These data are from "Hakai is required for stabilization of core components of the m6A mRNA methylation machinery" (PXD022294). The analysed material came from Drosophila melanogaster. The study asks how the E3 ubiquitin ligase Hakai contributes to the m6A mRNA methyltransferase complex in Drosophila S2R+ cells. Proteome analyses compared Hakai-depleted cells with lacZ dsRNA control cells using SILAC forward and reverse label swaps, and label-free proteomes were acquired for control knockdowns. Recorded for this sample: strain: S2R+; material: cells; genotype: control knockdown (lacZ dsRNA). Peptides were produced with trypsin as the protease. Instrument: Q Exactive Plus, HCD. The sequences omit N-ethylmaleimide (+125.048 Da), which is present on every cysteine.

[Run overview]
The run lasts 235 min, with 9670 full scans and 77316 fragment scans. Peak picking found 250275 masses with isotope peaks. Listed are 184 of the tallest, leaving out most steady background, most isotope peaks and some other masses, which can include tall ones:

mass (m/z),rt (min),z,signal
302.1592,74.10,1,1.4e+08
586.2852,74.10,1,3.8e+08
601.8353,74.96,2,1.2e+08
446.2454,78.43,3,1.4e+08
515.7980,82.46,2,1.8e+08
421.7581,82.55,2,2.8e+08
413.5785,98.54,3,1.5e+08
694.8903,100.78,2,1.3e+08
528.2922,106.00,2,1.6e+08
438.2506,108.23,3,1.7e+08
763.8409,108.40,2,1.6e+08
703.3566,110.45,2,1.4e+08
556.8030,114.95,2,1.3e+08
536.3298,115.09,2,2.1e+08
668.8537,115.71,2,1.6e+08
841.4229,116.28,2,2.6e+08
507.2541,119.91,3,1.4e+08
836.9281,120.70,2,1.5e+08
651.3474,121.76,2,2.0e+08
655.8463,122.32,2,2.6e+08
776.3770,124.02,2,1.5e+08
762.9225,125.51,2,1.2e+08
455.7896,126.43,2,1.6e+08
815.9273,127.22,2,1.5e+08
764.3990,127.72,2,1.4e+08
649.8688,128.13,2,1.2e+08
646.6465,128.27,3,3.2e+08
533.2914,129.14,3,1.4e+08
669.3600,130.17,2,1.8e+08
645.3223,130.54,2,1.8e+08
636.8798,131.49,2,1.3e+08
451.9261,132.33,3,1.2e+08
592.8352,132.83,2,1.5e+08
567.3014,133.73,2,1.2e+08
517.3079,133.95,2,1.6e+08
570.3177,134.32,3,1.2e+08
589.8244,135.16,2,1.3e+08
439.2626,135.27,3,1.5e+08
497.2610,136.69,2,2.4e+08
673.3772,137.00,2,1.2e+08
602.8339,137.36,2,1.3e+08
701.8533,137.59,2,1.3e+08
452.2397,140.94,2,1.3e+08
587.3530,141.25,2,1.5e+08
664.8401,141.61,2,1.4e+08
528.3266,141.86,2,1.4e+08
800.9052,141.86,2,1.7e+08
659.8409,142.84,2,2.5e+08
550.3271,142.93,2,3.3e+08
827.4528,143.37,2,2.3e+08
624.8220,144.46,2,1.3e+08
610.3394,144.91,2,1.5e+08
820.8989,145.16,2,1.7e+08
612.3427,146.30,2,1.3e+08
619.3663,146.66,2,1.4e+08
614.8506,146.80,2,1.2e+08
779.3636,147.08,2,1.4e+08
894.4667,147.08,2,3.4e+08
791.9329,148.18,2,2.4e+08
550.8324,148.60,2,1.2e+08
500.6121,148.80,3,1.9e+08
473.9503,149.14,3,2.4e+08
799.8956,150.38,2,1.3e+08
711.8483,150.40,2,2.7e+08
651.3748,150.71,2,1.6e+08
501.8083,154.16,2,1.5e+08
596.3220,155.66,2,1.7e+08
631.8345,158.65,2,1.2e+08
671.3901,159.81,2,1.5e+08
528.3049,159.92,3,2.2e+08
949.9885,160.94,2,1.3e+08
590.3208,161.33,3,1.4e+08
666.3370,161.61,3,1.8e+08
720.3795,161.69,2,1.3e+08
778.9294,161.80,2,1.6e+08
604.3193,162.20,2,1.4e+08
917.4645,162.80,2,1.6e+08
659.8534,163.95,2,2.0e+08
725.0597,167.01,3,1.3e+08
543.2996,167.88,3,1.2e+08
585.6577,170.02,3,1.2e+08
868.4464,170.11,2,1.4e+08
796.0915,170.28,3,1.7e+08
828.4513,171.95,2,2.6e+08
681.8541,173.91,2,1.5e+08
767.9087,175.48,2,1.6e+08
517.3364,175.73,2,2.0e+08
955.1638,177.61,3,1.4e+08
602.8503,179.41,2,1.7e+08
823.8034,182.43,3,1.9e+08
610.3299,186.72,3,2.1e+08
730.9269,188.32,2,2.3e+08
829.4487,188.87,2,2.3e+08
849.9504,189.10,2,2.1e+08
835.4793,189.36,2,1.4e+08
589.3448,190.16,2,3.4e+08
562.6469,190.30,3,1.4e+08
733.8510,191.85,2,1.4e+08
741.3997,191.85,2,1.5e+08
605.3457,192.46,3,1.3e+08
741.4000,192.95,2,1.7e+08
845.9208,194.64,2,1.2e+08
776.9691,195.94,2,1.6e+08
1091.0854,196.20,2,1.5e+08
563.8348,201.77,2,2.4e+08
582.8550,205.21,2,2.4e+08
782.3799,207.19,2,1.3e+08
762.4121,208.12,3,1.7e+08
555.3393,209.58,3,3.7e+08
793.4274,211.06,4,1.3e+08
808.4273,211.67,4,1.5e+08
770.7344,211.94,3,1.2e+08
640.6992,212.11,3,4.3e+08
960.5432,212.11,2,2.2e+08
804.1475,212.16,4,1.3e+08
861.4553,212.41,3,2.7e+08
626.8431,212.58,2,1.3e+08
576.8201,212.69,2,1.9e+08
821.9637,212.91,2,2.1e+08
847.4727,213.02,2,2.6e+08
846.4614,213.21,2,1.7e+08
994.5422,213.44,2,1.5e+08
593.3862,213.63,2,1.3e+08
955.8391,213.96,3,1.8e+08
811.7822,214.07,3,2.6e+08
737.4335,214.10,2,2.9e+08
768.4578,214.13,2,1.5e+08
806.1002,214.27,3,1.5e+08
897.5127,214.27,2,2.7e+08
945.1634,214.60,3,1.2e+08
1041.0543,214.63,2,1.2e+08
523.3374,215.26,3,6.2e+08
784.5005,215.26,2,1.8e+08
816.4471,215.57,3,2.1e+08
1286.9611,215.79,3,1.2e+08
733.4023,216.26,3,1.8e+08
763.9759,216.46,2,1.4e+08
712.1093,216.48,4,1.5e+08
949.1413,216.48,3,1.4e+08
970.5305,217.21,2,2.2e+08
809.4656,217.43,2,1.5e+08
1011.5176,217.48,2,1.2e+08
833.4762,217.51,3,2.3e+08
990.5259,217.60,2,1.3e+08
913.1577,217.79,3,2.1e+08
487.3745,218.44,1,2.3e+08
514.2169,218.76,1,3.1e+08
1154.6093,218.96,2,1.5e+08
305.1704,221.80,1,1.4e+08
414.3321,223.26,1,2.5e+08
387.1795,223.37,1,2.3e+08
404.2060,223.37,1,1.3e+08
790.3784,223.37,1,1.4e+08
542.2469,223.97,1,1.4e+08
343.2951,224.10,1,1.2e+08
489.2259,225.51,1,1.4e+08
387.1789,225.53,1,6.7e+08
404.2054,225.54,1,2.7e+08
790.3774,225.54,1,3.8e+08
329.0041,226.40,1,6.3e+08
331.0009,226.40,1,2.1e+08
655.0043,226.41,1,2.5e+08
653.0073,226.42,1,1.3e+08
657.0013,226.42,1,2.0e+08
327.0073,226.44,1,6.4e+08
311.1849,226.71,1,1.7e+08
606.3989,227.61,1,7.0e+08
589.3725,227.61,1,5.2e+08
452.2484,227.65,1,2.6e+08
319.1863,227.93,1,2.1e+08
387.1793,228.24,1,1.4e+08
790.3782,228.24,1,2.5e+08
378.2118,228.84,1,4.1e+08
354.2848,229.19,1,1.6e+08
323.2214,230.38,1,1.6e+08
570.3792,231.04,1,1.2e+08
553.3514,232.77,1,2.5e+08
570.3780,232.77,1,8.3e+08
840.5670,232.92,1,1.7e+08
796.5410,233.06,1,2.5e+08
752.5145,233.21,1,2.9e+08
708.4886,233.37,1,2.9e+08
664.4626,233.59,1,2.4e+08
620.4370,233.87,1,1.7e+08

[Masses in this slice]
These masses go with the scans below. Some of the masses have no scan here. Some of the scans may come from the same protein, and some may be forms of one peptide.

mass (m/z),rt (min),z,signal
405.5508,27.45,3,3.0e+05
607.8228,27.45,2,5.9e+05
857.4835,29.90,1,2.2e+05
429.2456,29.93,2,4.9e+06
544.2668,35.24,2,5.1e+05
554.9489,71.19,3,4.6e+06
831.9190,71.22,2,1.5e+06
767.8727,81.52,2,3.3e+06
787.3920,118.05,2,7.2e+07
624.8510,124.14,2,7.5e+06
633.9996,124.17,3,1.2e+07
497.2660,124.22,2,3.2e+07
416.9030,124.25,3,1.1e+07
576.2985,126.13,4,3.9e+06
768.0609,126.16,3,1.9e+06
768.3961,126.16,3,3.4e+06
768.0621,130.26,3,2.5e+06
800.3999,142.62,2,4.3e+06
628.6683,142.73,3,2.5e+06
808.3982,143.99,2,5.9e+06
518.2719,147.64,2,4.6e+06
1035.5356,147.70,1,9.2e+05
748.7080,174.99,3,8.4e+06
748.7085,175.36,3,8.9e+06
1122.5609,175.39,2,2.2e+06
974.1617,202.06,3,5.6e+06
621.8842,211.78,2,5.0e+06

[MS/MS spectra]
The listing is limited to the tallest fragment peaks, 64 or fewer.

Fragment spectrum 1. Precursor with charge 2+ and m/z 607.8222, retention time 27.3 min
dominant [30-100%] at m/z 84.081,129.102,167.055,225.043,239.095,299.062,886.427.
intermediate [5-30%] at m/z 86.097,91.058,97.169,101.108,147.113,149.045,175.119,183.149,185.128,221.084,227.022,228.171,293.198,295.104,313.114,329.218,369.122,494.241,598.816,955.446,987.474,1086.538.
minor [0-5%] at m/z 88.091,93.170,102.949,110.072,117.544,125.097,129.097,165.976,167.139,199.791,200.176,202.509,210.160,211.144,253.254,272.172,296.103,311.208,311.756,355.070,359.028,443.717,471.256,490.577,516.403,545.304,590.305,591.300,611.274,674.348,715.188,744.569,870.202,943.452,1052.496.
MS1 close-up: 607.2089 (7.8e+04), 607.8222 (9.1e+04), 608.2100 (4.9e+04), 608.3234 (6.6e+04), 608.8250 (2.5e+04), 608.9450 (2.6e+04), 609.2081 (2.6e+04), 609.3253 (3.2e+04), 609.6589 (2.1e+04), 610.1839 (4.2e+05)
Fragment assignments: 147.113 y_1, 545.304 y_5, 674.348 y_6, 886.427 y_8, 443.717 y_8²⁺, 987.474 y_9, 494.241 y_9²⁺, 1086.538 y_10, 228.171 b_2, 329.218 b_3, 955.446 b_9, 129.102 y_1-H2O, 210.160 b_2-H2O, 211.144 b_2-NH3, 311.208 b_3-H2O, 101.108 a_1, 200.176 a_2, 598.816 parent-H2O²⁺, 84.081 imm. K-NH3, 86.097 imm. L/I
Best hit: KVTPDENGNIK
Reliability: confident
Protein: Tripeptidyl-peptidase 2 (TppII, Q9V6K1)

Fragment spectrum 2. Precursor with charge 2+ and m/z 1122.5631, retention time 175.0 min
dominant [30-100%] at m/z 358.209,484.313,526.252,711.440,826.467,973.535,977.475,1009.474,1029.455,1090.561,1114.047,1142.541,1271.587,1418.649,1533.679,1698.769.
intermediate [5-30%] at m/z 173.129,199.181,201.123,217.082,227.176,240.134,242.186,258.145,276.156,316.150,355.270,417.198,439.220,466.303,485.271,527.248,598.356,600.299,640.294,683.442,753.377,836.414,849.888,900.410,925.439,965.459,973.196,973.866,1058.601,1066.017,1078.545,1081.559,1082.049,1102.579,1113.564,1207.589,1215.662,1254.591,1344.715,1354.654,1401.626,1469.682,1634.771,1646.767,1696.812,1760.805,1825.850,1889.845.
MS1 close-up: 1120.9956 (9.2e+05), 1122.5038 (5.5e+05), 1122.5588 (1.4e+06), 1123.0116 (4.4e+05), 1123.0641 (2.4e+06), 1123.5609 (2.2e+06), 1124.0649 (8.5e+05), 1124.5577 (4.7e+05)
Fragment assignments: 276.156 y_2, 439.220 y_3, 526.252 y_4, 640.294 y_5, 753.377 y_6, 900.410 y_7, 1029.455 y_8, 1142.541 y_9, 1271.587 y_10, 1418.649 y_11, 1533.679 y_12, 1646.767 y_13, 1760.805 y_14, 1889.845 y_15, 1009.474 y_16²⁺, 1066.017 y_17²⁺, 227.176 b_2, 355.270 b_3, 484.313 b_4, 598.356 b_5, 711.440 b_6, 826.467 b_7, 973.535 b_8, 1102.579 b_9, 1215.662 b_10, 1344.715 b_11, 258.145 y_2-H2O, 836.414 y_7-CH4SO, 965.459 y_8-CH4SO, 1078.545 y_9-CH4SO, 1207.589 y_10-CH4SO, 1354.654 y_11-CH4SO, 1401.626 y_11-NH3, 1469.682 y_12-CH4SO, 1696.812 y_14-CH4SO, 1825.850 y_15-CH4SO, 977.475 y_16-CH4SO²⁺, 466.303 b_4-H2O, 199.181 a_2, 683.442 a_6, 1090.561 parent-CH4SO²⁺, 1114.047 parent-NH3²⁺, 242.186 internal LK, 485.271 internal LKEN
Best hit: ILKENLDFELEM(ox)LNSYEK
Reliability: confident
Protein: Tripeptidyl-peptidase 2 (TppII, Q9V6K1)

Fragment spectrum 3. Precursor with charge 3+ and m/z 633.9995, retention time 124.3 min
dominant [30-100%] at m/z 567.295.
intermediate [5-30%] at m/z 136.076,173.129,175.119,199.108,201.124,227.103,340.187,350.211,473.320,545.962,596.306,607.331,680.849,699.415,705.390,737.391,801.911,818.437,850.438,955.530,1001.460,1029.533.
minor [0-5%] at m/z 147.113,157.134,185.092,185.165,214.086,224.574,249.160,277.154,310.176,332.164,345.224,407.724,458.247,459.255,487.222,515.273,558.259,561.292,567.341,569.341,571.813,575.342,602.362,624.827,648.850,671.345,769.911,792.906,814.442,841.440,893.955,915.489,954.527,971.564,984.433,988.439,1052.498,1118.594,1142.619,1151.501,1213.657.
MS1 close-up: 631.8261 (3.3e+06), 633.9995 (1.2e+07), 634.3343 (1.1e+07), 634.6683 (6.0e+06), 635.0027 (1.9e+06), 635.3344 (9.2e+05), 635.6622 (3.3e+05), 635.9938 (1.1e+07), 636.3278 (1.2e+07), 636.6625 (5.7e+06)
Fragment assignments: 175.119 y_1, 345.224 y_3, 473.320 y_4, 602.362 y_5, 699.415 y_6, 350.211 y_6²⁺, 814.442 y_7, 407.724 y_7²⁺, 915.489 y_8, 458.247 y_8²⁺, 1029.533 y_9, 515.273 y_9²⁺, 1142.619 y_10, 571.813 y_10²⁺, 1213.657 y_11, 607.331 y_11²⁺, 680.849 y_12²⁺, 737.391 y_13²⁺, 801.911 y_14²⁺, 850.438 y_15²⁺, 567.295 y_15³⁺, 893.955 y_16²⁺, 596.306 y_16³⁺, 201.124 b_2, 648.850 y_12-CH4SO²⁺, 705.390 y_13-CH4SO²⁺, 769.911 y_14-CH4SO²⁺, 792.906 y_14-H2O²⁺, 818.437 y_15-CH4SO²⁺, 841.440 y_15-H2O²⁺, 173.129 a_2, 185.092 internal SP, 199.108 internal PE-CO, 227.103 internal PE, 332.164 internal LM(ox)A, 340.187 internal PEL, 487.222 internal PELM(ox), 558.259 internal PELM(ox)A, 671.345 internal PELM(ox)AL
Best hit: LSPELM(ox)ALNTDPEKAVR
Reliability: confident
Protein: Tripeptidyl-peptidase 2 (TppII, Q9V6K1)

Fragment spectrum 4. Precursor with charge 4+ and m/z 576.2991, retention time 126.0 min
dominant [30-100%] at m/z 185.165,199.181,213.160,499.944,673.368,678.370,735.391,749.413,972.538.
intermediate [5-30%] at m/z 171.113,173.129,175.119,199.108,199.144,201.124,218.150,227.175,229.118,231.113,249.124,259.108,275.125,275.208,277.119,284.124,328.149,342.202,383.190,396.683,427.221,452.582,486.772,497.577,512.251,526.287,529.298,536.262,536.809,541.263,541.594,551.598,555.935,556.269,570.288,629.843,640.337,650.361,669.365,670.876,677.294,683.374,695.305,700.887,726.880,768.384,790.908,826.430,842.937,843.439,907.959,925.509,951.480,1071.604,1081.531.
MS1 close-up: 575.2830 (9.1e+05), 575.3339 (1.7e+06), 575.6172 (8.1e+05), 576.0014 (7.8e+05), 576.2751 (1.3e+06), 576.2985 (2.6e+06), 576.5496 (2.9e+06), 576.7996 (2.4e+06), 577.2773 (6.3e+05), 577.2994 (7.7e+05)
Fragment assignments: 275.208 y_2, 673.368 y_5, 536.809 y_9²⁺, 629.843 y_11²⁺, 678.370 y_12²⁺, 452.582 y_12³⁺, 735.391 y_13²⁺, 842.937 y_15²⁺, 213.160 b_2, 342.202 b_3, 669.365 y_12-H2O²⁺, 726.880 y_13-NH3²⁺, 790.908 y_14-NH3²⁺, 185.165 a_2, 284.124 internal PGE, 512.251 internal LPWD, 570.288 internal PGEASK, 843.439 y_15²⁺ iso1
Best hit: IVEFESQNPGEASKLPWDKK
Reliability: fairly confident
Protein: Tripeptidyl-peptidase 2 (TppII, Q9V6K1)

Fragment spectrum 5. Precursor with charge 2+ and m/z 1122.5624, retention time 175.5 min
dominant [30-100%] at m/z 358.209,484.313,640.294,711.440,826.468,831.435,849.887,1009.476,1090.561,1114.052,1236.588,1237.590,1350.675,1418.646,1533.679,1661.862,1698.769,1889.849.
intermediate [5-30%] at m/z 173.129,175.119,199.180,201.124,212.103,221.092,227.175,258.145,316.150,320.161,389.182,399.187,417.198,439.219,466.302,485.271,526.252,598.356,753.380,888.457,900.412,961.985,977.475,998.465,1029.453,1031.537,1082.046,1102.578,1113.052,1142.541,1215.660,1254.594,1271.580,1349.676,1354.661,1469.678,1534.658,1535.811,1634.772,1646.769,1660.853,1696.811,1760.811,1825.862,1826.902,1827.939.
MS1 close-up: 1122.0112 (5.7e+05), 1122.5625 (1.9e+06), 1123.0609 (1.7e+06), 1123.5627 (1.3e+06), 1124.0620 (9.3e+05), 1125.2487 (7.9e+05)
Same precursor as scan 2 and at about the same time. The peaks in common include scan 2's y_9, y_10, y_11, y_12, y_13, y_14, y_15 and y_16²⁺.
Fragment assignments: 439.219 y_3, 526.252 y_4, 640.294 y_5, 753.380 y_6, 900.412 y_7, 1029.453 y_8, 1142.541 y_9, 1271.580 y_10, 1418.646 y_11, 1533.679 y_12, 1646.769 y_13, 1760.811 y_14, 1889.849 y_15, 1009.476 y_16²⁺, 227.175 b_2, 484.313 b_4, 598.356 b_5, 711.440 b_6, 826.468 b_7, 1102.578 b_9, 1215.660 b_10, 258.145 y_2-H2O, 1354.661 y_11-CH4SO, 1469.678 y_12-CH4SO, 1696.811 y_14-CH4SO, 977.475 y_16-CH4SO²⁺, 466.302 b_4-H2O, 199.180 a_2, 1090.561 parent-CH4SO²⁺, 1114.052 parent-NH3²⁺, 485.271 internal LKEN
Best hit: ILKENLDFELEM(ox)LNSYEK
Reliability: confident
Protein: Tripeptidyl-peptidase 2 (TppII, Q9V6K1)

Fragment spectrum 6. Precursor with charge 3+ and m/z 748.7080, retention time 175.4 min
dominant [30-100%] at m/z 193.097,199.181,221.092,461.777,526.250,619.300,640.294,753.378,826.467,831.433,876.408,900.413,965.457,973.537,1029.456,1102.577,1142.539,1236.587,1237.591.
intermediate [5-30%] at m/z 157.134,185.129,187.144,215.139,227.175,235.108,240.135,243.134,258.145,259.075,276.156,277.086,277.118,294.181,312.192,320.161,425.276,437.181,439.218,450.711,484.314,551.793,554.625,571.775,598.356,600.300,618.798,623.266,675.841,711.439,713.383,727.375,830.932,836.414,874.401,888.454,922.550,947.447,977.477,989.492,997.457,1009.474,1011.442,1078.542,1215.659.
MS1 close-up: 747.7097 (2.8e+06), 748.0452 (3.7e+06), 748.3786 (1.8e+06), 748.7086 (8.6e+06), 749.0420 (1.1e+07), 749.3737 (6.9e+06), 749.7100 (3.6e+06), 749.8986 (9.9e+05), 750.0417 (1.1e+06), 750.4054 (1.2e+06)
The same neutral mass as scan 5, in a different charge state and at about the same time. The peaks in common include that scan's y_3, y_4, y_5, y_6, y_7, y_8, y_9 and y_16²⁺.
Fragment assignments: 276.156 y_2, 439.218 y_3, 526.250 y_4, 640.294 y_5, 753.378 y_6, 900.413 y_7, 450.711 y_7²⁺, 1029.456 y_8, 1142.539 y_9, 571.775 y_9²⁺, 1009.474 y_16²⁺, 227.175 b_2, 484.314 b_4, 598.356 b_5, 711.439 b_6, 826.467 b_7, 973.537 b_8, 1102.577 b_9, 551.793 b_9²⁺, 1215.659 b_10, 258.145 y_2-H2O, 623.266 y_5-NH3, 836.414 y_7-CH4SO, 965.457 y_8-CH4SO, 1011.442 y_8-H2O, 1078.542 y_9-CH4SO, 977.477 y_16-CH4SO²⁺, 199.181 a_2, 727.375 parent-CH4SO³⁺, 215.139 internal EL-CO, 243.134 internal EL, 259.075 internal EM(ox)-H2O, 277.086 internal EM(ox), 277.118 internal FE
Best hit: ILKENLDFELEM(ox)LNSYEK
Reliability: confident
Protein: Tripeptidyl-peptidase 2 (TppII, Q9V6K1)

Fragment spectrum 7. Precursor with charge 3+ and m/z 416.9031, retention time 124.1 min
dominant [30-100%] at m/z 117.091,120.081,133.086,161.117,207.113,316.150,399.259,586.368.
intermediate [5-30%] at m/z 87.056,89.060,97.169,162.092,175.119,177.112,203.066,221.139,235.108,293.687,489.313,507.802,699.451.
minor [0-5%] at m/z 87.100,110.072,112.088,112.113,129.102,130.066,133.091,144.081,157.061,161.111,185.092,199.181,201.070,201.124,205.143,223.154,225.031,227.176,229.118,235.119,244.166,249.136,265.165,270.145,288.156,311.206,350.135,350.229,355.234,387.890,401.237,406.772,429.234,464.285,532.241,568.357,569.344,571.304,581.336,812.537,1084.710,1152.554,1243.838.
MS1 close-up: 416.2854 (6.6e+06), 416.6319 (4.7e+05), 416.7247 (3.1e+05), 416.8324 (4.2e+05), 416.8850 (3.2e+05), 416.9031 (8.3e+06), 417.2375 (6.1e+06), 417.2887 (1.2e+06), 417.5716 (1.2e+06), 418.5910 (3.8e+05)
Fragment assignments: 175.119 y_1, 489.313 y_4, 586.368 y_5, 293.687 y_5²⁺, 699.451 y_6, 350.229 y_6²⁺, 812.537 y_7, 406.772 y_7²⁺, 464.285 y_8²⁺, 507.802 y_9²⁺, 581.336 y_10²⁺, 387.890 y_10³⁺, 235.108 b_2, 568.357 y_5-H2O, 569.344 y_5-NH3, 532.241 b_5-H2O, 207.113 a_2, 185.092 internal PS, 199.181 internal LL-CO, 201.124 internal DL-CO, 203.066 internal SD, 227.176 internal LL, 229.118 internal DL, 316.150 internal SDL, 350.135 internal FSD, 429.234 internal SDLL, 112.088 imm. R-NH3, 120.081 imm. F
Best hit: SFSDLLPSKVR
Reliability: confident
Protein: Tripeptidyl-peptidase 2 (TppII, Q9V6K1)

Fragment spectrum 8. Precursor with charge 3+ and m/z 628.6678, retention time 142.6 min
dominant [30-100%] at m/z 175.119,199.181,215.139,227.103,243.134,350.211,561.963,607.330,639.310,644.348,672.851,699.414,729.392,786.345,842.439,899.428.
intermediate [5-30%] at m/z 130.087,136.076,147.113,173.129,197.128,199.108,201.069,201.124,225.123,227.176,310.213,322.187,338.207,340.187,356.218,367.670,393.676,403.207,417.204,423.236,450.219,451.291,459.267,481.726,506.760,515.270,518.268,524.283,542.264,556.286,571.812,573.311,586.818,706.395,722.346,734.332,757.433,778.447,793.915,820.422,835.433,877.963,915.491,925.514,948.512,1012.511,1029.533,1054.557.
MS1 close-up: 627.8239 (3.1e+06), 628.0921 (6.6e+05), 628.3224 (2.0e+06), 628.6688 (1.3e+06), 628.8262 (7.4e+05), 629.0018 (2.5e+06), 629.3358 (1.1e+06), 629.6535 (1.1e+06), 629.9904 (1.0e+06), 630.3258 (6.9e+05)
Relative to scan 3, the neutral mass is about 16.00 Da lighter. Recurring here: scan 3's y_1, y_6, y_6²⁺, y_8, y_9, y_9²⁺, y_10²⁺ and y_11²⁺. Moved by the same mass, divided by the ion's charge: scan 3's y_12²⁺ to 672.851, y_13²⁺ to 729.392, y_14²⁺ to 793.915, y_15²⁺ to 842.439, y_15³⁺ to 561.963.
Fragment assignments: 175.119 y_1, 699.414 y_6, 350.211 y_6²⁺, 915.491 y_8, 1029.533 y_9, 515.270 y_9²⁺, 571.812 y_10²⁺, 607.330 y_11²⁺, 672.851 y_12²⁺, 729.392 y_13²⁺, 793.915 y_14²⁺, 842.439 y_15²⁺, 561.963 y_15³⁺, 201.124 b_2, 1012.511 y_9-NH3, 506.760 y_9-NH3²⁺, 173.129 a_2, 340.187 internal PEL, 542.264 internal PELMA
Best hit: LSPELMALNTDPEKAVR
Reliability: confident
Protein: Tripeptidyl-peptidase 2 (TppII, Q9V6K1)
Likely co-fragmented peptide: ELLLM(ox)DTTFR/2 at m/z 627.82, with 243.134 b_2, 322.187 y_2, 356.218 b_3, 423.236 y_3, 524.283 y_4, 639.310 y_5, 786.345 y_6, 899.428 y_7

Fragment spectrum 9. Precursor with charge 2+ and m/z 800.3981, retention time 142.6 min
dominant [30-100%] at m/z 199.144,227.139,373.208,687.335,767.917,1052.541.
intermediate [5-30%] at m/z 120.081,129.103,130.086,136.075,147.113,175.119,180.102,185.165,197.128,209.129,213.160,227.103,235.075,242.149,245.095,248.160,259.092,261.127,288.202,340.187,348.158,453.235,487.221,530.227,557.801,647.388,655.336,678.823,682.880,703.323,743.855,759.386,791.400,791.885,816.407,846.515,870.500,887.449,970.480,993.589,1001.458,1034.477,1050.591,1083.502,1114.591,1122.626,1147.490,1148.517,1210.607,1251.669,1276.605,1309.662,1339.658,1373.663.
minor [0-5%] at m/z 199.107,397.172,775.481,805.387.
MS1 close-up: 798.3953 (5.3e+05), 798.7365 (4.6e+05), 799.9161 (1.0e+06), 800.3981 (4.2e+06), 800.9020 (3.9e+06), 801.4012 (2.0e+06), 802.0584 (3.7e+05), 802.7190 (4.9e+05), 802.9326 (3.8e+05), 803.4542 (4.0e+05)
Fragment assignments: 147.113 y_1, 373.208 y_3, 703.323 y_6, 816.407 y_7, 887.449 y_8, 1034.477 y_9, 1276.605 y_11, 1373.663 y_12, 687.335 y_12²⁺, 227.139 b_2, 453.235 b_4, 129.103 y_1-H2O, 130.086 y_1-NH3, 970.480 y_9-CH4SO, 1309.662 y_12-CH4SO, 655.336 y_12-CH4SO²⁺, 678.823 y_12-NH3²⁺, 209.129 b_2-H2O, 199.144 a_2, 791.400 parent-H2O²⁺, 791.885 parent-NH3²⁺, 199.107 internal PE-CO, 227.103 internal PE, 261.127 internal LM(ox), 340.187 internal PEL, 487.221 internal PELM(ox)
Best hit: (+26)-LSPELM(ox)ALNTDPEK
Reliability: leaning
Protein: Tripeptidyl-peptidase 2 (TppII, Q9V6K1), if the peptide is right

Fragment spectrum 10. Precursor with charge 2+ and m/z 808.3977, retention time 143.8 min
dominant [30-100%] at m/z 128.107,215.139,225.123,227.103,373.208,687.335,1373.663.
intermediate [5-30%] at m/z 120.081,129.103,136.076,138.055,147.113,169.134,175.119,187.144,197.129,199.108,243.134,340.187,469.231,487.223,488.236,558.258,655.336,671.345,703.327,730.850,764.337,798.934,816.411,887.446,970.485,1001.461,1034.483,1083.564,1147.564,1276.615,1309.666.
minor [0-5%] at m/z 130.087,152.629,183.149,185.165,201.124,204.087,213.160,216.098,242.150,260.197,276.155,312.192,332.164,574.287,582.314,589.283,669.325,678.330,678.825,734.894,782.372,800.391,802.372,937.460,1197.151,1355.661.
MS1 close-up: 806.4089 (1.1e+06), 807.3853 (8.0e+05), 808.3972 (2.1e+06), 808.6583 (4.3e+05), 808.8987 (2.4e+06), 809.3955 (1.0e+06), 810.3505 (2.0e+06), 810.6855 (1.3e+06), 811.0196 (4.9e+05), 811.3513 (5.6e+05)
Fragment assignments: 147.113 y_1, 276.155 y_2, 373.208 y_3, 488.236 y_4, 589.283 y_5, 703.327 y_6, 816.411 y_7, 887.446 y_8, 1034.483 y_9, 1147.564 y_10, 574.287 y_10²⁺, 1276.615 y_11, 1373.663 y_12, 687.335 y_12²⁺, 730.850 y_13²⁺, 243.134 b_2, 340.187 b_3, 469.231 b_4, 582.314 b_5, 800.391 b_7, 129.103 y_1-H2O, 130.087 y_1-NH3, 970.485 y_9-CH4SO, 1083.564 y_10-CH4SO, 1309.666 y_12-CH4SO, 1355.661 y_12-H2O, 655.336 y_12-CH4SO²⁺, 678.330 y_12-H2O²⁺, 678.825 y_12-NH3²⁺, 225.123 b_2-H2O, 782.372 b_7-H2O, 128.107 a_1, 215.139 a_2, 312.192 a_3, 199.108 internal PE-CO, 216.098 internal NT, 227.103 internal PE, 332.164 internal LM(ox)A, 487.223 internal PELM(ox), 558.258 internal PELM(ox)A, 671.345 internal PELM(ox)AL
Best hit: (ac)-LSPELM(ox)ALNTDPEK
Reliability: leaning
Protein: Tripeptidyl-peptidase 2 (TppII, Q9V6K1), if the peptide is right

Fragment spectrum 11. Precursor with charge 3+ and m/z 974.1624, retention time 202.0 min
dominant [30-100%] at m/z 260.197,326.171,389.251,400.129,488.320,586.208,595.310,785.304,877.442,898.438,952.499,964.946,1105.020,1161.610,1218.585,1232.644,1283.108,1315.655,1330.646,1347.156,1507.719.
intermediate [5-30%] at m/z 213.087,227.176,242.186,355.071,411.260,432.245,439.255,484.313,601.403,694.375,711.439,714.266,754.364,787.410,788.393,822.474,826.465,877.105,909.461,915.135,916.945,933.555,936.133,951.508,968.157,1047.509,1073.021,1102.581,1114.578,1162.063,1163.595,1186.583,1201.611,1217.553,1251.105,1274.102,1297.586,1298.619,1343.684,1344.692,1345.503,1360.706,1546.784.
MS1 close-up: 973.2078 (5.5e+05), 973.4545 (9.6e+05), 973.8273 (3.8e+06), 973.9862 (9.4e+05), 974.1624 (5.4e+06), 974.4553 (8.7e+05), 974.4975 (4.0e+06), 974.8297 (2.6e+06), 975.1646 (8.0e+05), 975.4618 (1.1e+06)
Fragment assignments: 260.197 y_2, 432.245 y_4, 595.310 y_5, 694.375 y_6, 822.474 y_7, 951.508 y_8, 1114.578 y_9, 1201.611 y_10, 1315.655 y_11, 788.393 y_13²⁺, 909.461 y_15²⁺, 1047.509 y_17²⁺, 1105.020 y_18²⁺, 1218.585 y_20²⁺, 1283.108 y_21²⁺, 1347.156 y_22²⁺, 898.438 y_22³⁺, 936.133 y_23³⁺, 227.176 b_2, 484.313 b_4, 711.439 b_6, 826.465 b_7, 1102.581 b_9, 1330.646 b_22²⁺, 242.186 y_2-H2O, 1298.619 y_11-NH3, 1073.021 y_18-CH4SO²⁺, 1186.583 y_20-CH4SO²⁺, 1251.105 y_21-CH4SO²⁺, 1274.102 y_21-H2O²⁺, 952.499 parent-CH4SO³⁺, 968.157 parent-NH3³⁺
Best hit: ILKENLDFELEM(ox)LNSYEKVYGDIK as its M+1 isotope
Reliability: confident
Protein: Tripeptidyl-peptidase 2 (TppII, Q9V6K1)

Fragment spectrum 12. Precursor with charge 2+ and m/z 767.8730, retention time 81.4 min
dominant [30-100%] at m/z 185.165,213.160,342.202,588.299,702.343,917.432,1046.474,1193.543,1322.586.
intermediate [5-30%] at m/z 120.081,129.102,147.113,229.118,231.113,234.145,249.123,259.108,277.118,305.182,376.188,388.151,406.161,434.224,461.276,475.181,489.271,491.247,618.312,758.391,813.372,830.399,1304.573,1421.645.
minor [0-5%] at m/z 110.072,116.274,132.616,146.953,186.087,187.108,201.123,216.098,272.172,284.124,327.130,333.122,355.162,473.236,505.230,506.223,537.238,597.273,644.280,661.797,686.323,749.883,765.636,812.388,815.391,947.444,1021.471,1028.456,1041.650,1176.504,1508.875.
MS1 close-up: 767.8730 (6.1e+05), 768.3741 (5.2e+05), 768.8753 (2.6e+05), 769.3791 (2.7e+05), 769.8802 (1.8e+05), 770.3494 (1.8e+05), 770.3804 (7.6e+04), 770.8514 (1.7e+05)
Fragment assignments: 147.113 y_1, 234.145 y_2, 305.182 y_3, 434.224 y_4, 491.247 y_5, 588.299 y_6, 702.343 y_7, 830.399 y_8, 917.432 y_9, 1046.474 y_10, 1193.543 y_11, 597.273 y_11²⁺, 1322.586 y_12, 661.797 y_12²⁺, 1421.645 y_13, 213.160 b_2, 342.202 b_3, 489.271 b_4, 618.312 b_5, 947.444 b_8, 129.102 y_1-H2O, 473.236 y_5-H2O, 812.388 y_8-H2O, 813.372 y_8-NH3, 1028.456 y_10-H2O, 1304.573 y_12-H2O, 815.391 b_7-H2O, 185.165 a_2, 461.276 a_4, 201.123 internal VE-CO, 216.098 internal SQ, 229.118 internal VE, 249.123 internal EF-CO, 259.108 internal EF-H2O, 277.118 internal EF, 284.124 internal PGE, 355.162 internal PGEA, 376.188 internal VEF, 388.151 internal EFE-H2O, 406.161 internal EFE, 505.230 internal VEFE, 120.081 imm. F
Best hit: IVEFESQNPGEASK
Reliability: confident
Protein: Tripeptidyl-peptidase 2 (TppII, Q9V6K1)

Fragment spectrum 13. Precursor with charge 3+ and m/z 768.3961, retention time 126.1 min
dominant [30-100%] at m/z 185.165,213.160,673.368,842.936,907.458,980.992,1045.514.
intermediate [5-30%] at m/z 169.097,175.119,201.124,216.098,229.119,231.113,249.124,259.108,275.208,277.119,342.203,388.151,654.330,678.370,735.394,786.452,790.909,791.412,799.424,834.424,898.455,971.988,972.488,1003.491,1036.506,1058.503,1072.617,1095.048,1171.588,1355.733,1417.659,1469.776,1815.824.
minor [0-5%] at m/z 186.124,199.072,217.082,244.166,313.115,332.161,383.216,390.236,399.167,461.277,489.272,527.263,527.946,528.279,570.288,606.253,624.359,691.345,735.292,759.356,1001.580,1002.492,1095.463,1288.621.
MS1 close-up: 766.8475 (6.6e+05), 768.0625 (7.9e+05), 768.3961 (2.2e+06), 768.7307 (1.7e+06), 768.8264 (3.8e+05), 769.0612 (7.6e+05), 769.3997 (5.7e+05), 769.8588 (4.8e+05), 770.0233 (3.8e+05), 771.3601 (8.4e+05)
Fragment assignments: 275.208 y_2, 390.236 y_3, 673.368 y_5, 786.452 y_6, 1001.580 y_8, 1072.617 y_9, 1355.733 y_12, 678.370 y_12²⁺, 1469.776 y_13, 735.394 y_13²⁺, 799.424 y_14²⁺, 842.936 y_15²⁺, 907.458 y_16²⁺, 980.992 y_17²⁺, 654.330 y_17³⁺, 1045.514 y_18²⁺, 1095.048 y_19²⁺, 213.160 b_2, 342.203 b_3, 489.272 b_4, 790.909 y_14-NH3²⁺, 834.424 y_15-NH3²⁺, 898.455 y_16-H2O²⁺, 971.988 y_17-H2O²⁺, 972.488 y_17-NH3²⁺, 1036.506 y_18-H2O²⁺, 185.165 a_2, 461.277 a_4, 199.072 internal ES-H2O, 201.124 internal VE-CO, 216.098 internal SQ, 217.082 internal ES, 229.119 internal VE, 249.124 internal EF-CO, 259.108 internal EF-H2O, 277.119 internal EF, 399.167 internal PWD, 527.263 internal PWDK, 570.288 internal PGEASK, 791.412 y_14-NH3²⁺ iso1
Best hit: IVEFESQNPGEASKLPWDKK as its M+1 isotope
Reliability: confident
Protein: Tripeptidyl-peptidase 2 (TppII, Q9V6K1)

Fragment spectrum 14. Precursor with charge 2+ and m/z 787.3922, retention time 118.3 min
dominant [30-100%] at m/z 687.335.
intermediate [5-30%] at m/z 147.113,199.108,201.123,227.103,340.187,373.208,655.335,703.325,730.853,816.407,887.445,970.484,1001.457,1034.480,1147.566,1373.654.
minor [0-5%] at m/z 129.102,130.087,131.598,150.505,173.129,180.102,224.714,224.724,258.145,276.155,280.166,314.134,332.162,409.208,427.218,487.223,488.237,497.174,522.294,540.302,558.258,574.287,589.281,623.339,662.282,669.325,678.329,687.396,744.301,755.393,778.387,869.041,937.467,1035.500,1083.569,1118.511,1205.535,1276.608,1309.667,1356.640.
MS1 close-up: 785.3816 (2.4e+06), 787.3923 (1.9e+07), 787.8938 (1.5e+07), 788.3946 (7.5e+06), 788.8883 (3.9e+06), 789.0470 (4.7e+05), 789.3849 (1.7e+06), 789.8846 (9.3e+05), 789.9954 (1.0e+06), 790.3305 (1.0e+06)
Relative to scan 3, the neutral mass is about 326.21 Da lighter. The peaks in common include scan 3's b_2. Shifted by that mass: that scan's y_4 to 147.113 (y_1 here), y_5 to 276.155 (y_2 here), y_6 to 373.208 (y_3 here), y_7 to 488.237 (y_4 here), y_8 to 589.281 (y_5 here).
Fragment assignments: 147.113 y_1, 276.155 y_2, 373.208 y_3, 488.237 y_4, 589.281 y_5, 703.325 y_6, 816.407 y_7, 887.445 y_8, 1034.480 y_9, 1147.566 y_10, 574.287 y_10²⁺, 1276.608 y_11, 1373.654 y_12, 730.853 y_13²⁺, 201.123 b_2, 427.218 b_4, 540.302 b_5, 687.335 b_6, 129.102 y_1-H2O, 130.087 y_1-NH3, 258.145 y_2-H2O, 970.484 y_9-CH4SO, 1083.569 y_10-CH4SO, 1309.667 y_12-CH4SO, 1356.640 y_12-NH3, 678.329 y_12-H2O²⁺, 280.166 b_3-H2O, 409.208 b_4-H2O, 522.294 b_5-H2O, 623.339 b_6-CH4SO, 669.325 b_6-H2O, 173.129 a_2, 755.393 parent-CH4SO²⁺, 778.387 parent-H2O²⁺, 199.108 internal PE-CO, 227.103 internal PE, 314.134 internal SPE, 332.162 internal LM(ox)A, 340.187 internal PEL, 487.223 internal PELM(ox), 558.258 internal PELM(ox)A
Best hit: LSPELM(ox)ALNTDPEK
Reliability: confident
Protein: Tripeptidyl-peptidase 2 (TppII, Q9V6K1)

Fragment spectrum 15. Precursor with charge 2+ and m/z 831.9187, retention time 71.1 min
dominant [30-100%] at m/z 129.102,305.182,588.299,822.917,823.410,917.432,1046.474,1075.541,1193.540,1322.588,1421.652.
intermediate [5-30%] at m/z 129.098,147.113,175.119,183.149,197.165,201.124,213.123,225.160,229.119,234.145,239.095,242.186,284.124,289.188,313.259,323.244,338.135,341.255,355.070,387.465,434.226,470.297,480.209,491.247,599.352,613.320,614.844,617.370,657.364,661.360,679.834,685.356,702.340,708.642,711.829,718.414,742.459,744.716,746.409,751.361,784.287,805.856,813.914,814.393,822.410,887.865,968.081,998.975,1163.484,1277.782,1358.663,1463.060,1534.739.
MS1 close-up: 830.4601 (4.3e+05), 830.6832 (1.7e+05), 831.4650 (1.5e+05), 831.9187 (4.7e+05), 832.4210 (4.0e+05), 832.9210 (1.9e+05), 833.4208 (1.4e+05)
Relative to scan 12, the neutral mass is about 128.09 Da heavier. Recurring here: scan 12's y_5, y_6, y_7, y_9, y_10, y_11, y_12 and y_13. Moved by the same mass: that scan's b_2 to 341.255 (b_3 here), b_3 to 470.297 (b_4 here), b_4 to 617.370 (b_5 here), b_5 to 746.409 (b_6 here), b_8 to 1075.541 (b_9 here).
Fragment assignments: 147.113 y_1, 234.145 y_2, 305.182 y_3, 434.226 y_4, 491.247 y_5, 588.299 y_6, 702.340 y_7, 917.432 y_9, 1046.474 y_10, 1193.540 y_11, 1322.588 y_12, 1421.652 y_13, 1534.739 y_14, 242.186 b_2, 341.255 b_3, 470.297 b_4, 617.370 b_5, 746.409 b_6, 1075.541 b_9, 1358.663 b_12, 679.834 b_12²⁺, 129.102 y_1-H2O, 225.160 b_2-NH3, 323.244 b_3-H2O, 599.352 b_5-H2O, 313.259 a_3, 718.414 a_6, 822.917 parent-H2O²⁺, 823.410 parent-NH3²⁺, 201.124 internal VE-CO, 229.119 internal VE, 284.124 internal PGE
Best hit: KIVEFESQNPGEASK
Reliability: confident
Protein: Tripeptidyl-peptidase 2 (TppII, Q9V6K1)

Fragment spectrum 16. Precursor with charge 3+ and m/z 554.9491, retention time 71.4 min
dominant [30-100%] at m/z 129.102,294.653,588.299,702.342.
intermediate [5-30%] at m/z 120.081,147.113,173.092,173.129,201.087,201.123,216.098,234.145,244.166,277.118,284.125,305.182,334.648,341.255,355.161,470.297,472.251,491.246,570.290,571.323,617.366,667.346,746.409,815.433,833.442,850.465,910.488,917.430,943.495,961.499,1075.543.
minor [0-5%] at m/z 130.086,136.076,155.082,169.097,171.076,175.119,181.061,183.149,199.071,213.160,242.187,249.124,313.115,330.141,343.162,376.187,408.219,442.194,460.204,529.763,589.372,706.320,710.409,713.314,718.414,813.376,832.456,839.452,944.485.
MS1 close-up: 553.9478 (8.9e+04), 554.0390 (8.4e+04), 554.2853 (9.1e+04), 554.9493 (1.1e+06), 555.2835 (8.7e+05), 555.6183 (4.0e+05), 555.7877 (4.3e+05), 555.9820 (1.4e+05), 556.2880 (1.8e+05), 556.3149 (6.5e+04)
Same neutral mass as scan 15, at another charge and at about the same time. Shared peaks include scan 15's b_9, y_1, y_2, y_3, y_5, y_6, y_7 and y_9.
Fragment assignments: 147.113 y_1, 234.145 y_2, 305.182 y_3, 491.246 y_5, 588.299 y_6, 294.653 y_6²⁺, 702.342 y_7, 917.430 y_9, 242.187 b_2, 341.255 b_3, 470.297 b_4, 617.366 b_5, 746.409 b_6, 833.442 b_7, 961.499 b_8, 1075.543 b_9, 129.102 y_1-H2O, 130.086 y_1-NH3, 570.290 y_6-H2O, 343.162 y_7-NH3²⁺, 813.376 y_8-NH3, 815.433 b_7-H2O, 408.219 b_7-H2O²⁺, 943.495 b_8-H2O, 472.251 b_8-H2O²⁺, 529.763 b_9-NH3²⁺, 589.372 a_5, 718.414 a_6, 155.082 internal PG, 173.092 internal EA-CO, 201.087 internal EA, 213.160 internal IV, 216.098 internal SQ, 249.124 internal EF-CO, 277.118 internal EF, 284.125 internal PGE, 330.141 internal SQN, 355.161 internal PGEA, 376.187 internal VEF, 442.194 internal PGEAS, 120.081 imm. F
Best hit: KIVEFESQNPGEASK
Reliability: confident
Protein: Tripeptidyl-peptidase 2 (TppII, Q9V6K1)

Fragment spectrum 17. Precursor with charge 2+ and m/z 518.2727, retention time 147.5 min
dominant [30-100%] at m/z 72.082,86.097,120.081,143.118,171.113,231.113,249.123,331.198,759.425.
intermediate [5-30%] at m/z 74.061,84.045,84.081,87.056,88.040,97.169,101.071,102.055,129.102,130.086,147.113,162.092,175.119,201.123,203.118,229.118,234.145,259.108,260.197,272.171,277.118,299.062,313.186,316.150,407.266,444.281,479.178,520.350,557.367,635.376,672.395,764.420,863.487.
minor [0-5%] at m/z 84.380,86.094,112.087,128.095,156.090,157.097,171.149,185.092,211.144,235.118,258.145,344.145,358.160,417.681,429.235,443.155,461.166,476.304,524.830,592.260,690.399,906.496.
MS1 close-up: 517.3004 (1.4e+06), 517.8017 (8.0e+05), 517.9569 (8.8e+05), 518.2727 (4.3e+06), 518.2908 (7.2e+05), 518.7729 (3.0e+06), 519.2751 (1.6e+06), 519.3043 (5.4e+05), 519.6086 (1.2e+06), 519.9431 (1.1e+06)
Fragment assignments: 147.113 y_1, 234.145 y_2, 331.198 y_3, 444.281 y_4, 557.367 y_5, 672.395 y_6, 759.425 y_7, 906.496 y_8, 277.118 b_2, 479.178 b_4, 592.260 b_5, 129.102 y_1-H2O, 130.086 y_1-NH3, 313.186 y_3-H2O, 259.108 b_2-H2O, 461.166 b_4-H2O, 102.055 a_1, 249.123 a_2, 157.097 internal PS-CO, 185.092 internal PS, 201.123 internal DL-CO, 211.144 internal LP, 229.118 internal DL, 316.150 internal SDL, 429.235 internal SDLL, 84.081 imm. K-NH3, 86.097 imm. L/I, 88.040 imm. D, 120.081 imm. F
Best hit: (ac)-SFSDLLPSK
Reliability: fairly confident
Protein: Tripeptidyl-peptidase 2 (TppII, Q9V6K1)

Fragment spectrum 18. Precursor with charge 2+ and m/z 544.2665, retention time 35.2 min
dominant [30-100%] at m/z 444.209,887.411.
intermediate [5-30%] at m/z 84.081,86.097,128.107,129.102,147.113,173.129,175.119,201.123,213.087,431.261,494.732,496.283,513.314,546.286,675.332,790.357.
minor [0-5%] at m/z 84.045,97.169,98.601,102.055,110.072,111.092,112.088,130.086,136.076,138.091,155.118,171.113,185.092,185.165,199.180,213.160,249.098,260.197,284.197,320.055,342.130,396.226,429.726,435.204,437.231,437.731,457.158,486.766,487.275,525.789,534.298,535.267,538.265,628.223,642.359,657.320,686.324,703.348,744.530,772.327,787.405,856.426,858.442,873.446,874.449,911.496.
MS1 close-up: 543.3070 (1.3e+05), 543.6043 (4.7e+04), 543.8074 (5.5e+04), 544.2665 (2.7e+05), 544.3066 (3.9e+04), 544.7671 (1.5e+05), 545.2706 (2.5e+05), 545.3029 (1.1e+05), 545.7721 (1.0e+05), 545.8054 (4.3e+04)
Fragment assignments: 147.113 y_1, 260.197 y_2, 431.261 y_4, 546.286 y_5, 675.332 y_6, 790.357 y_7, 887.411 y_8, 444.209 y_8²⁺, 494.732 y_9²⁺, 201.123 b_2, 129.102 y_1-H2O, 130.086 y_1-NH3, 657.320 y_6-H2O, 435.204 y_8-H2O²⁺, 173.129 a_2, 535.267 parent-H2O²⁺, 185.092 internal PD-CO, 213.087 internal PD, 342.130 internal PDE, 457.158 internal PDEN(deam), 628.223 internal PDEN(deam)GN, 84.045 imm. E-H2O, 84.081 imm. K-NH3, 86.097 imm. L/I, 102.055 imm. E
Best hit: VTPDEN(deam)GNIK
Reliability: confident
Protein: Tripeptidyl-peptidase 2 (TppII, Q9V6K1)

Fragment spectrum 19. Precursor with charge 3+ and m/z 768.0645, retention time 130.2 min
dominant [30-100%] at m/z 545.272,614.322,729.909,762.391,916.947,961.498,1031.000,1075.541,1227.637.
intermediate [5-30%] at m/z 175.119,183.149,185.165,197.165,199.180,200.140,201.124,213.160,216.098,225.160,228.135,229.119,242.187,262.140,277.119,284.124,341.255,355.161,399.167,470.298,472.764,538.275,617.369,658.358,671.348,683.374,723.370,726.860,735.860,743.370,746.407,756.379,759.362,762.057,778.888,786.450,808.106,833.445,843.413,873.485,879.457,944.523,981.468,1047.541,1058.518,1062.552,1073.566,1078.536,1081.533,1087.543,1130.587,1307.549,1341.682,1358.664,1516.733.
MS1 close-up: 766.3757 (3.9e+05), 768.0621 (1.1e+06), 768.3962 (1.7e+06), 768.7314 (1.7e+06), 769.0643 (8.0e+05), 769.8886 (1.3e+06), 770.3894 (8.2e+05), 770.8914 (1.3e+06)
Against scan 16, the neutral mass is about 639.35 Da heavier. Shared peaks include that scan's b_2, b_3, b_4, b_5, b_6, b_7, b_8 and b_9. Shifted by that mass: scan 16's y_1 to 786.450 (y_6 here), y_2 to 873.485 (y_7 here), y_3 to 944.523 (y_8 here), y_5 to 1130.587 (y_10 here), y_6 to 1227.637 (y_11 here).
Fragment assignments: 262.140 y_2, 545.272 y_4, 658.358 y_5, 786.450 y_6, 873.485 y_7, 944.523 y_8, 472.764 y_8²⁺, 1073.566 y_9, 1130.587 y_10, 1227.637 y_11, 614.322 y_11²⁺, 1341.682 y_12, 671.348 y_12²⁺, 778.888 y_14²⁺, 843.413 y_15²⁺, 916.947 y_16²⁺, 981.468 y_17²⁺, 1031.000 y_18²⁺, 1087.543 y_19²⁺, 242.187 b_2, 341.255 b_3, 470.298 b_4, 617.369 b_5, 746.407 b_6, 833.445 b_7, 961.498 b_8, 1075.541 b_9, 538.275 b_9²⁺, 1358.664 b_12, 1516.733 b_14, 879.457 b_16²⁺, 1078.536 b_19²⁺, 216.098 y_3-NH3²⁺, 726.860 y_13-NH3²⁺, 225.160 b_2-NH3, 1058.518 b_9-NH3, 1047.541 a_9, 762.057 parent-H2O³⁺, 762.391 parent-NH3³⁺, 185.165 internal IV-CO, 201.124 internal VE-CO, 213.160 internal IV, 229.119 internal VE, 277.119 internal EF, 284.124 internal PGE, 355.161 internal PGEA, 399.167 internal PWD
Best hit: KIVEFESQNPGEASKLPWDK
Reliability: confident
Protein: Tripeptidyl-peptidase 2 (TppII, Q9V6K1)

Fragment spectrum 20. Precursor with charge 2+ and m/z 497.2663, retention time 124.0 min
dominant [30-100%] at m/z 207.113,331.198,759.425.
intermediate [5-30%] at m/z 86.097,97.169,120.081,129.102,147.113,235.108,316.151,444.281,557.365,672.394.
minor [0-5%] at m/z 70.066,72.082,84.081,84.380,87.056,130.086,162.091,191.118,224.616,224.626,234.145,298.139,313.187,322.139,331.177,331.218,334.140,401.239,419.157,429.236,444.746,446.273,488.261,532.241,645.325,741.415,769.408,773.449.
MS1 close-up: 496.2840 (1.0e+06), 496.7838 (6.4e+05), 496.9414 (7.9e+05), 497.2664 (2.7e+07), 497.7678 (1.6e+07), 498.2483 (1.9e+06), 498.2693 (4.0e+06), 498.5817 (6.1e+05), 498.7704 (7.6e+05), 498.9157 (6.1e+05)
Against scan 17, this peptide measures about 42.01 Da lighter. Shared peaks include that scan's y_1, y_2, y_3, y_4, y_5, y_6 and y_7. Moved by the same mass: that scan's b_2 to 235.108.
Fragment assignments: 147.113 y_1, 234.145 y_2, 331.198 y_3, 444.281 y_4, 557.365 y_5, 672.394 y_6, 759.425 y_7, 235.108 b_2, 322.139 b_3, 129.102 y_1-H2O, 130.086 y_1-NH3, 313.187 y_3-H2O, 741.415 y_7-H2O, 444.746 y_8-H2O²⁺, 419.157 b_4-H2O, 532.241 b_5-H2O, 645.325 b_6-H2O, 207.113 a_2, 488.261 parent-H2O²⁺, 298.139 internal SDL-H2O, 316.151 internal SDL, 429.236 internal SDLL, 70.066 imm. P, 84.081 imm. K-NH3, 86.097 imm. L/I, 120.081 imm. F
Best hit: SFSDLLPSK
Reliability: confident
Protein: Tripeptidyl-peptidase 2 (TppII, Q9V6K1)

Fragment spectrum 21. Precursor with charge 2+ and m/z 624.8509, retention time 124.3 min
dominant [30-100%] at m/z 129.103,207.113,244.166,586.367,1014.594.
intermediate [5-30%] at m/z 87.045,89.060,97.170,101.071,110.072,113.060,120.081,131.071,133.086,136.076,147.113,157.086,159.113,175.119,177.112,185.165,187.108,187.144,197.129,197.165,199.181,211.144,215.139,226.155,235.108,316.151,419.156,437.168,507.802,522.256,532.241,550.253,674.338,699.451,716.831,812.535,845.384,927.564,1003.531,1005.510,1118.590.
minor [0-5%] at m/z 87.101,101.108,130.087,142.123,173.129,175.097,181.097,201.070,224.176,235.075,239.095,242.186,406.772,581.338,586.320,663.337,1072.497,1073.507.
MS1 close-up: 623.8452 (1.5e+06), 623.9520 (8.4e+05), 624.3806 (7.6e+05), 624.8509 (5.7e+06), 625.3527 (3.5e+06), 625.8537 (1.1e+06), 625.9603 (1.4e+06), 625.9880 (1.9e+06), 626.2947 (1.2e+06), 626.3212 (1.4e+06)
Same neutral mass as scan 7, in a different charge state and at about the same time. Recurring here: that scan's b_2, y_1, y_5, y_6, y_7, y_7²⁺, y_9²⁺ and y_10²⁺.
Fragment assignments: 175.119 y_1, 586.367 y_5, 699.451 y_6, 812.535 y_7, 406.772 y_7²⁺, 927.564 y_8, 1014.594 y_9, 507.802 y_9²⁺, 581.338 y_10²⁺, 235.108 b_2, 437.168 b_4, 550.253 b_5, 663.337 b_6, 419.156 b_4-H2O, 532.241 b_5-H2O, 207.113 a_2, 522.256 a_5, 211.144 internal LP, 316.151 internal SDL, 101.108 imm. K, 120.081 imm. F
Best hit: SFSDLLPSKVR
Reliability: confident
Protein: Tripeptidyl-peptidase 2 (TppII, Q9V6K1)

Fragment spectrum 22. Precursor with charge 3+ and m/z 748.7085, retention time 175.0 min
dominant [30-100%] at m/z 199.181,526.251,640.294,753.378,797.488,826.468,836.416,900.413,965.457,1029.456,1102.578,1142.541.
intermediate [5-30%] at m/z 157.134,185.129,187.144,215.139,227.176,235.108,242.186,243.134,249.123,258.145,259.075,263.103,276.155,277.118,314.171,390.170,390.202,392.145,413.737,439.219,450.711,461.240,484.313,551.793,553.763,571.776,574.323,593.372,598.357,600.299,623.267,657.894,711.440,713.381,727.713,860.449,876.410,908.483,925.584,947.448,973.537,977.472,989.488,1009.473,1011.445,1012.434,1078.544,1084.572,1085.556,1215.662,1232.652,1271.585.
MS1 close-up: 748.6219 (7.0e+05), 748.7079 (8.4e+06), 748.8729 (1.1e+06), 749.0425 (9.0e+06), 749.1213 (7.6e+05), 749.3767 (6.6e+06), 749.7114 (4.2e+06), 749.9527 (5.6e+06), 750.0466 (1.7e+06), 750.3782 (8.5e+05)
The same precursor as scan 6 and at about the same time. The peaks in common include scan 6's y_5, y_6, y_7, y_7²⁺, y_8, y_9, y_9²⁺ and y_16²⁺.
Fragment assignments: 276.155 y_2, 439.219 y_3, 526.251 y_4, 640.294 y_5, 753.378 y_6, 900.413 y_7, 450.711 y_7²⁺, 1029.456 y_8, 1142.541 y_9, 571.776 y_9²⁺, 1271.585 y_10, 1009.473 y_16²⁺, 227.176 b_2, 484.313 b_4, 598.357 b_5, 711.440 b_6, 826.468 b_7, 413.737 b_7²⁺, 973.537 b_8, 1102.578 b_9, 551.793 b_9²⁺, 1215.662 b_10, 258.145 y_2-H2O, 623.267 y_5-NH3, 836.416 y_7-CH4SO, 965.457 y_8-CH4SO, 1011.445 y_8-H2O, 1012.434 y_8-NH3, 1078.544 y_9-CH4SO, 977.472 y_16-CH4SO²⁺, 1084.572 b_9-H2O, 1085.556 b_9-NH3, 199.181 a_2, 215.139 internal EL-CO, 235.108 internal DF-CO, 242.186 internal LK, 243.134 internal EL, 249.123 internal FE-CO, 263.103 internal DF, 277.118 internal FE, 390.170 internal LEM(ox), 390.202 internal FEL, 392.145 internal DFE
Best hit: ILKENLDFELEM(ox)LNSYEK
Reliability: confident
Protein: Tripeptidyl-peptidase 2 (TppII, Q9V6K1)

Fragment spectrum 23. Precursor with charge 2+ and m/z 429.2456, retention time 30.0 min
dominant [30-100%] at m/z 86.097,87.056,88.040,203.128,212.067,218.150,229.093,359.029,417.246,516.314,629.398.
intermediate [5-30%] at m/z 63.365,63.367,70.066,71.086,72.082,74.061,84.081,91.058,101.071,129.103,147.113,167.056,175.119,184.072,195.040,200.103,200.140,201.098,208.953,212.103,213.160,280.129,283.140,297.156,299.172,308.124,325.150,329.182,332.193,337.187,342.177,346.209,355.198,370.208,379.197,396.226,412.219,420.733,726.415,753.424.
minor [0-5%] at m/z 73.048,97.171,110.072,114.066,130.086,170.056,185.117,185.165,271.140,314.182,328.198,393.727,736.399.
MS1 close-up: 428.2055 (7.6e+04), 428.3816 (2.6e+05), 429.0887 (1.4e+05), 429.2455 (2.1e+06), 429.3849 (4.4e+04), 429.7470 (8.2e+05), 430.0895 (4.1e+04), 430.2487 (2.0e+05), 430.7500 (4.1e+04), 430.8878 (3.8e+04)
Fragment assignments: 147.113 y_1, 218.150 y_2, 346.209 y_3, 417.246 y_4, 516.314 y_5, 629.398 y_6, 229.093 b_2, 342.177 b_3, 129.103 y_1-H2O, 130.086 y_1-NH3, 200.140 y_2-H2O, 328.198 y_3-H2O, 329.182 y_3-NH3, 726.415 y_7-NH3, 212.067 b_2-NH3, 325.150 b_3-NH3, 87.056 a_1, 201.098 a_2, 314.182 a_3, 420.733 parent-NH3²⁺, 185.165 internal IV-CO, 200.103 internal AQ, 213.160 internal IV, 271.140 internal AQA, 299.172 internal VAQ, 370.208 internal VAQA, 72.082 imm. V, 84.081 imm. K-NH3, 86.097 imm. L/I, 101.071 imm. Q
Best hit: NNIVAQAK
Reliability: confident
Protein: Tripeptidyl-peptidase 2 (TppII, Q9V6K1)

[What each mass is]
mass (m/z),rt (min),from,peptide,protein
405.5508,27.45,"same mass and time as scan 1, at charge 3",KVTPDENGNIK,TppII
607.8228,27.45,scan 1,KVTPDENGNIK,TppII
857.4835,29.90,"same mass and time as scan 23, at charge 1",NNIVAQAK,TppII
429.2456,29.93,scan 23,NNIVAQAK,TppII
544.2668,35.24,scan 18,VTPDEN(deam)GNIK,TppII
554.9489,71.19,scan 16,KIVEFESQNPGEASK,TppII
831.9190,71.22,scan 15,KIVEFESQNPGEASK,TppII
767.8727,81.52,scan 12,IVEFESQNPGEASK,TppII
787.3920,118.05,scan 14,LSPELM(ox)ALNTDPEK,TppII
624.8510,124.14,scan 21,SFSDLLPSKVR,TppII
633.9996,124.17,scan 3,LSPELM(ox)ALNTDPEKAVR,TppII
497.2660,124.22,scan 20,SFSDLLPSK,TppII
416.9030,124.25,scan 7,SFSDLLPSKVR,TppII
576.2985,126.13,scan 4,IVEFESQNPGEASKLPWDKK,TppII
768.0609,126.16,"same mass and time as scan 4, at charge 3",IVEFESQNPGEASKLPWDKK,TppII
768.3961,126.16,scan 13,IVEFESQNPGEASKLPWDKK as its M+1 isotope,TppII
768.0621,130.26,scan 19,KIVEFESQNPGEASKLPWDK,TppII
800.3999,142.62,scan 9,(+26)-LSPELM(ox)ALNTDPEK (uncertain),"TppII, if the peptide is right"
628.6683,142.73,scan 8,LSPELMALNTDPEKAVR,TppII
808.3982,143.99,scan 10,(ac)-LSPELM(ox)ALNTDPEK (uncertain),"TppII, if the peptide is right"
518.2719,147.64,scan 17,(ac)-SFSDLLPSK,TppII
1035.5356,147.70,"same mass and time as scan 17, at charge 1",(ac)-SFSDLLPSK,TppII
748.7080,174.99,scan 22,ILKENLDFELEM(ox)LNSYEK,TppII
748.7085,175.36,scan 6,ILKENLDFELEM(ox)LNSYEK,TppII
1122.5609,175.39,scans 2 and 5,ILKENLDFELEM(ox)LNSYEK,TppII
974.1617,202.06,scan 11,ILKENLDFELEM(ox)LNSYEKVYGDIK as its M+1 isotope,TppII
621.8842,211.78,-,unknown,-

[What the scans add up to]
- Scans 1, 2, 3, 4, 5, 6, 7, 8, 11, 12, 13, 14, 15, 16, 17, 18, 19, 20, 21, 22 and 23: 13 peptides of Tripeptidyl-peptidase 2 (TppII, Q9V6K1). These scans cover residues 169-179, 188-204, 209-227 and 245-289 of its 1441 residues. Scans 9 and 10 may belong here too.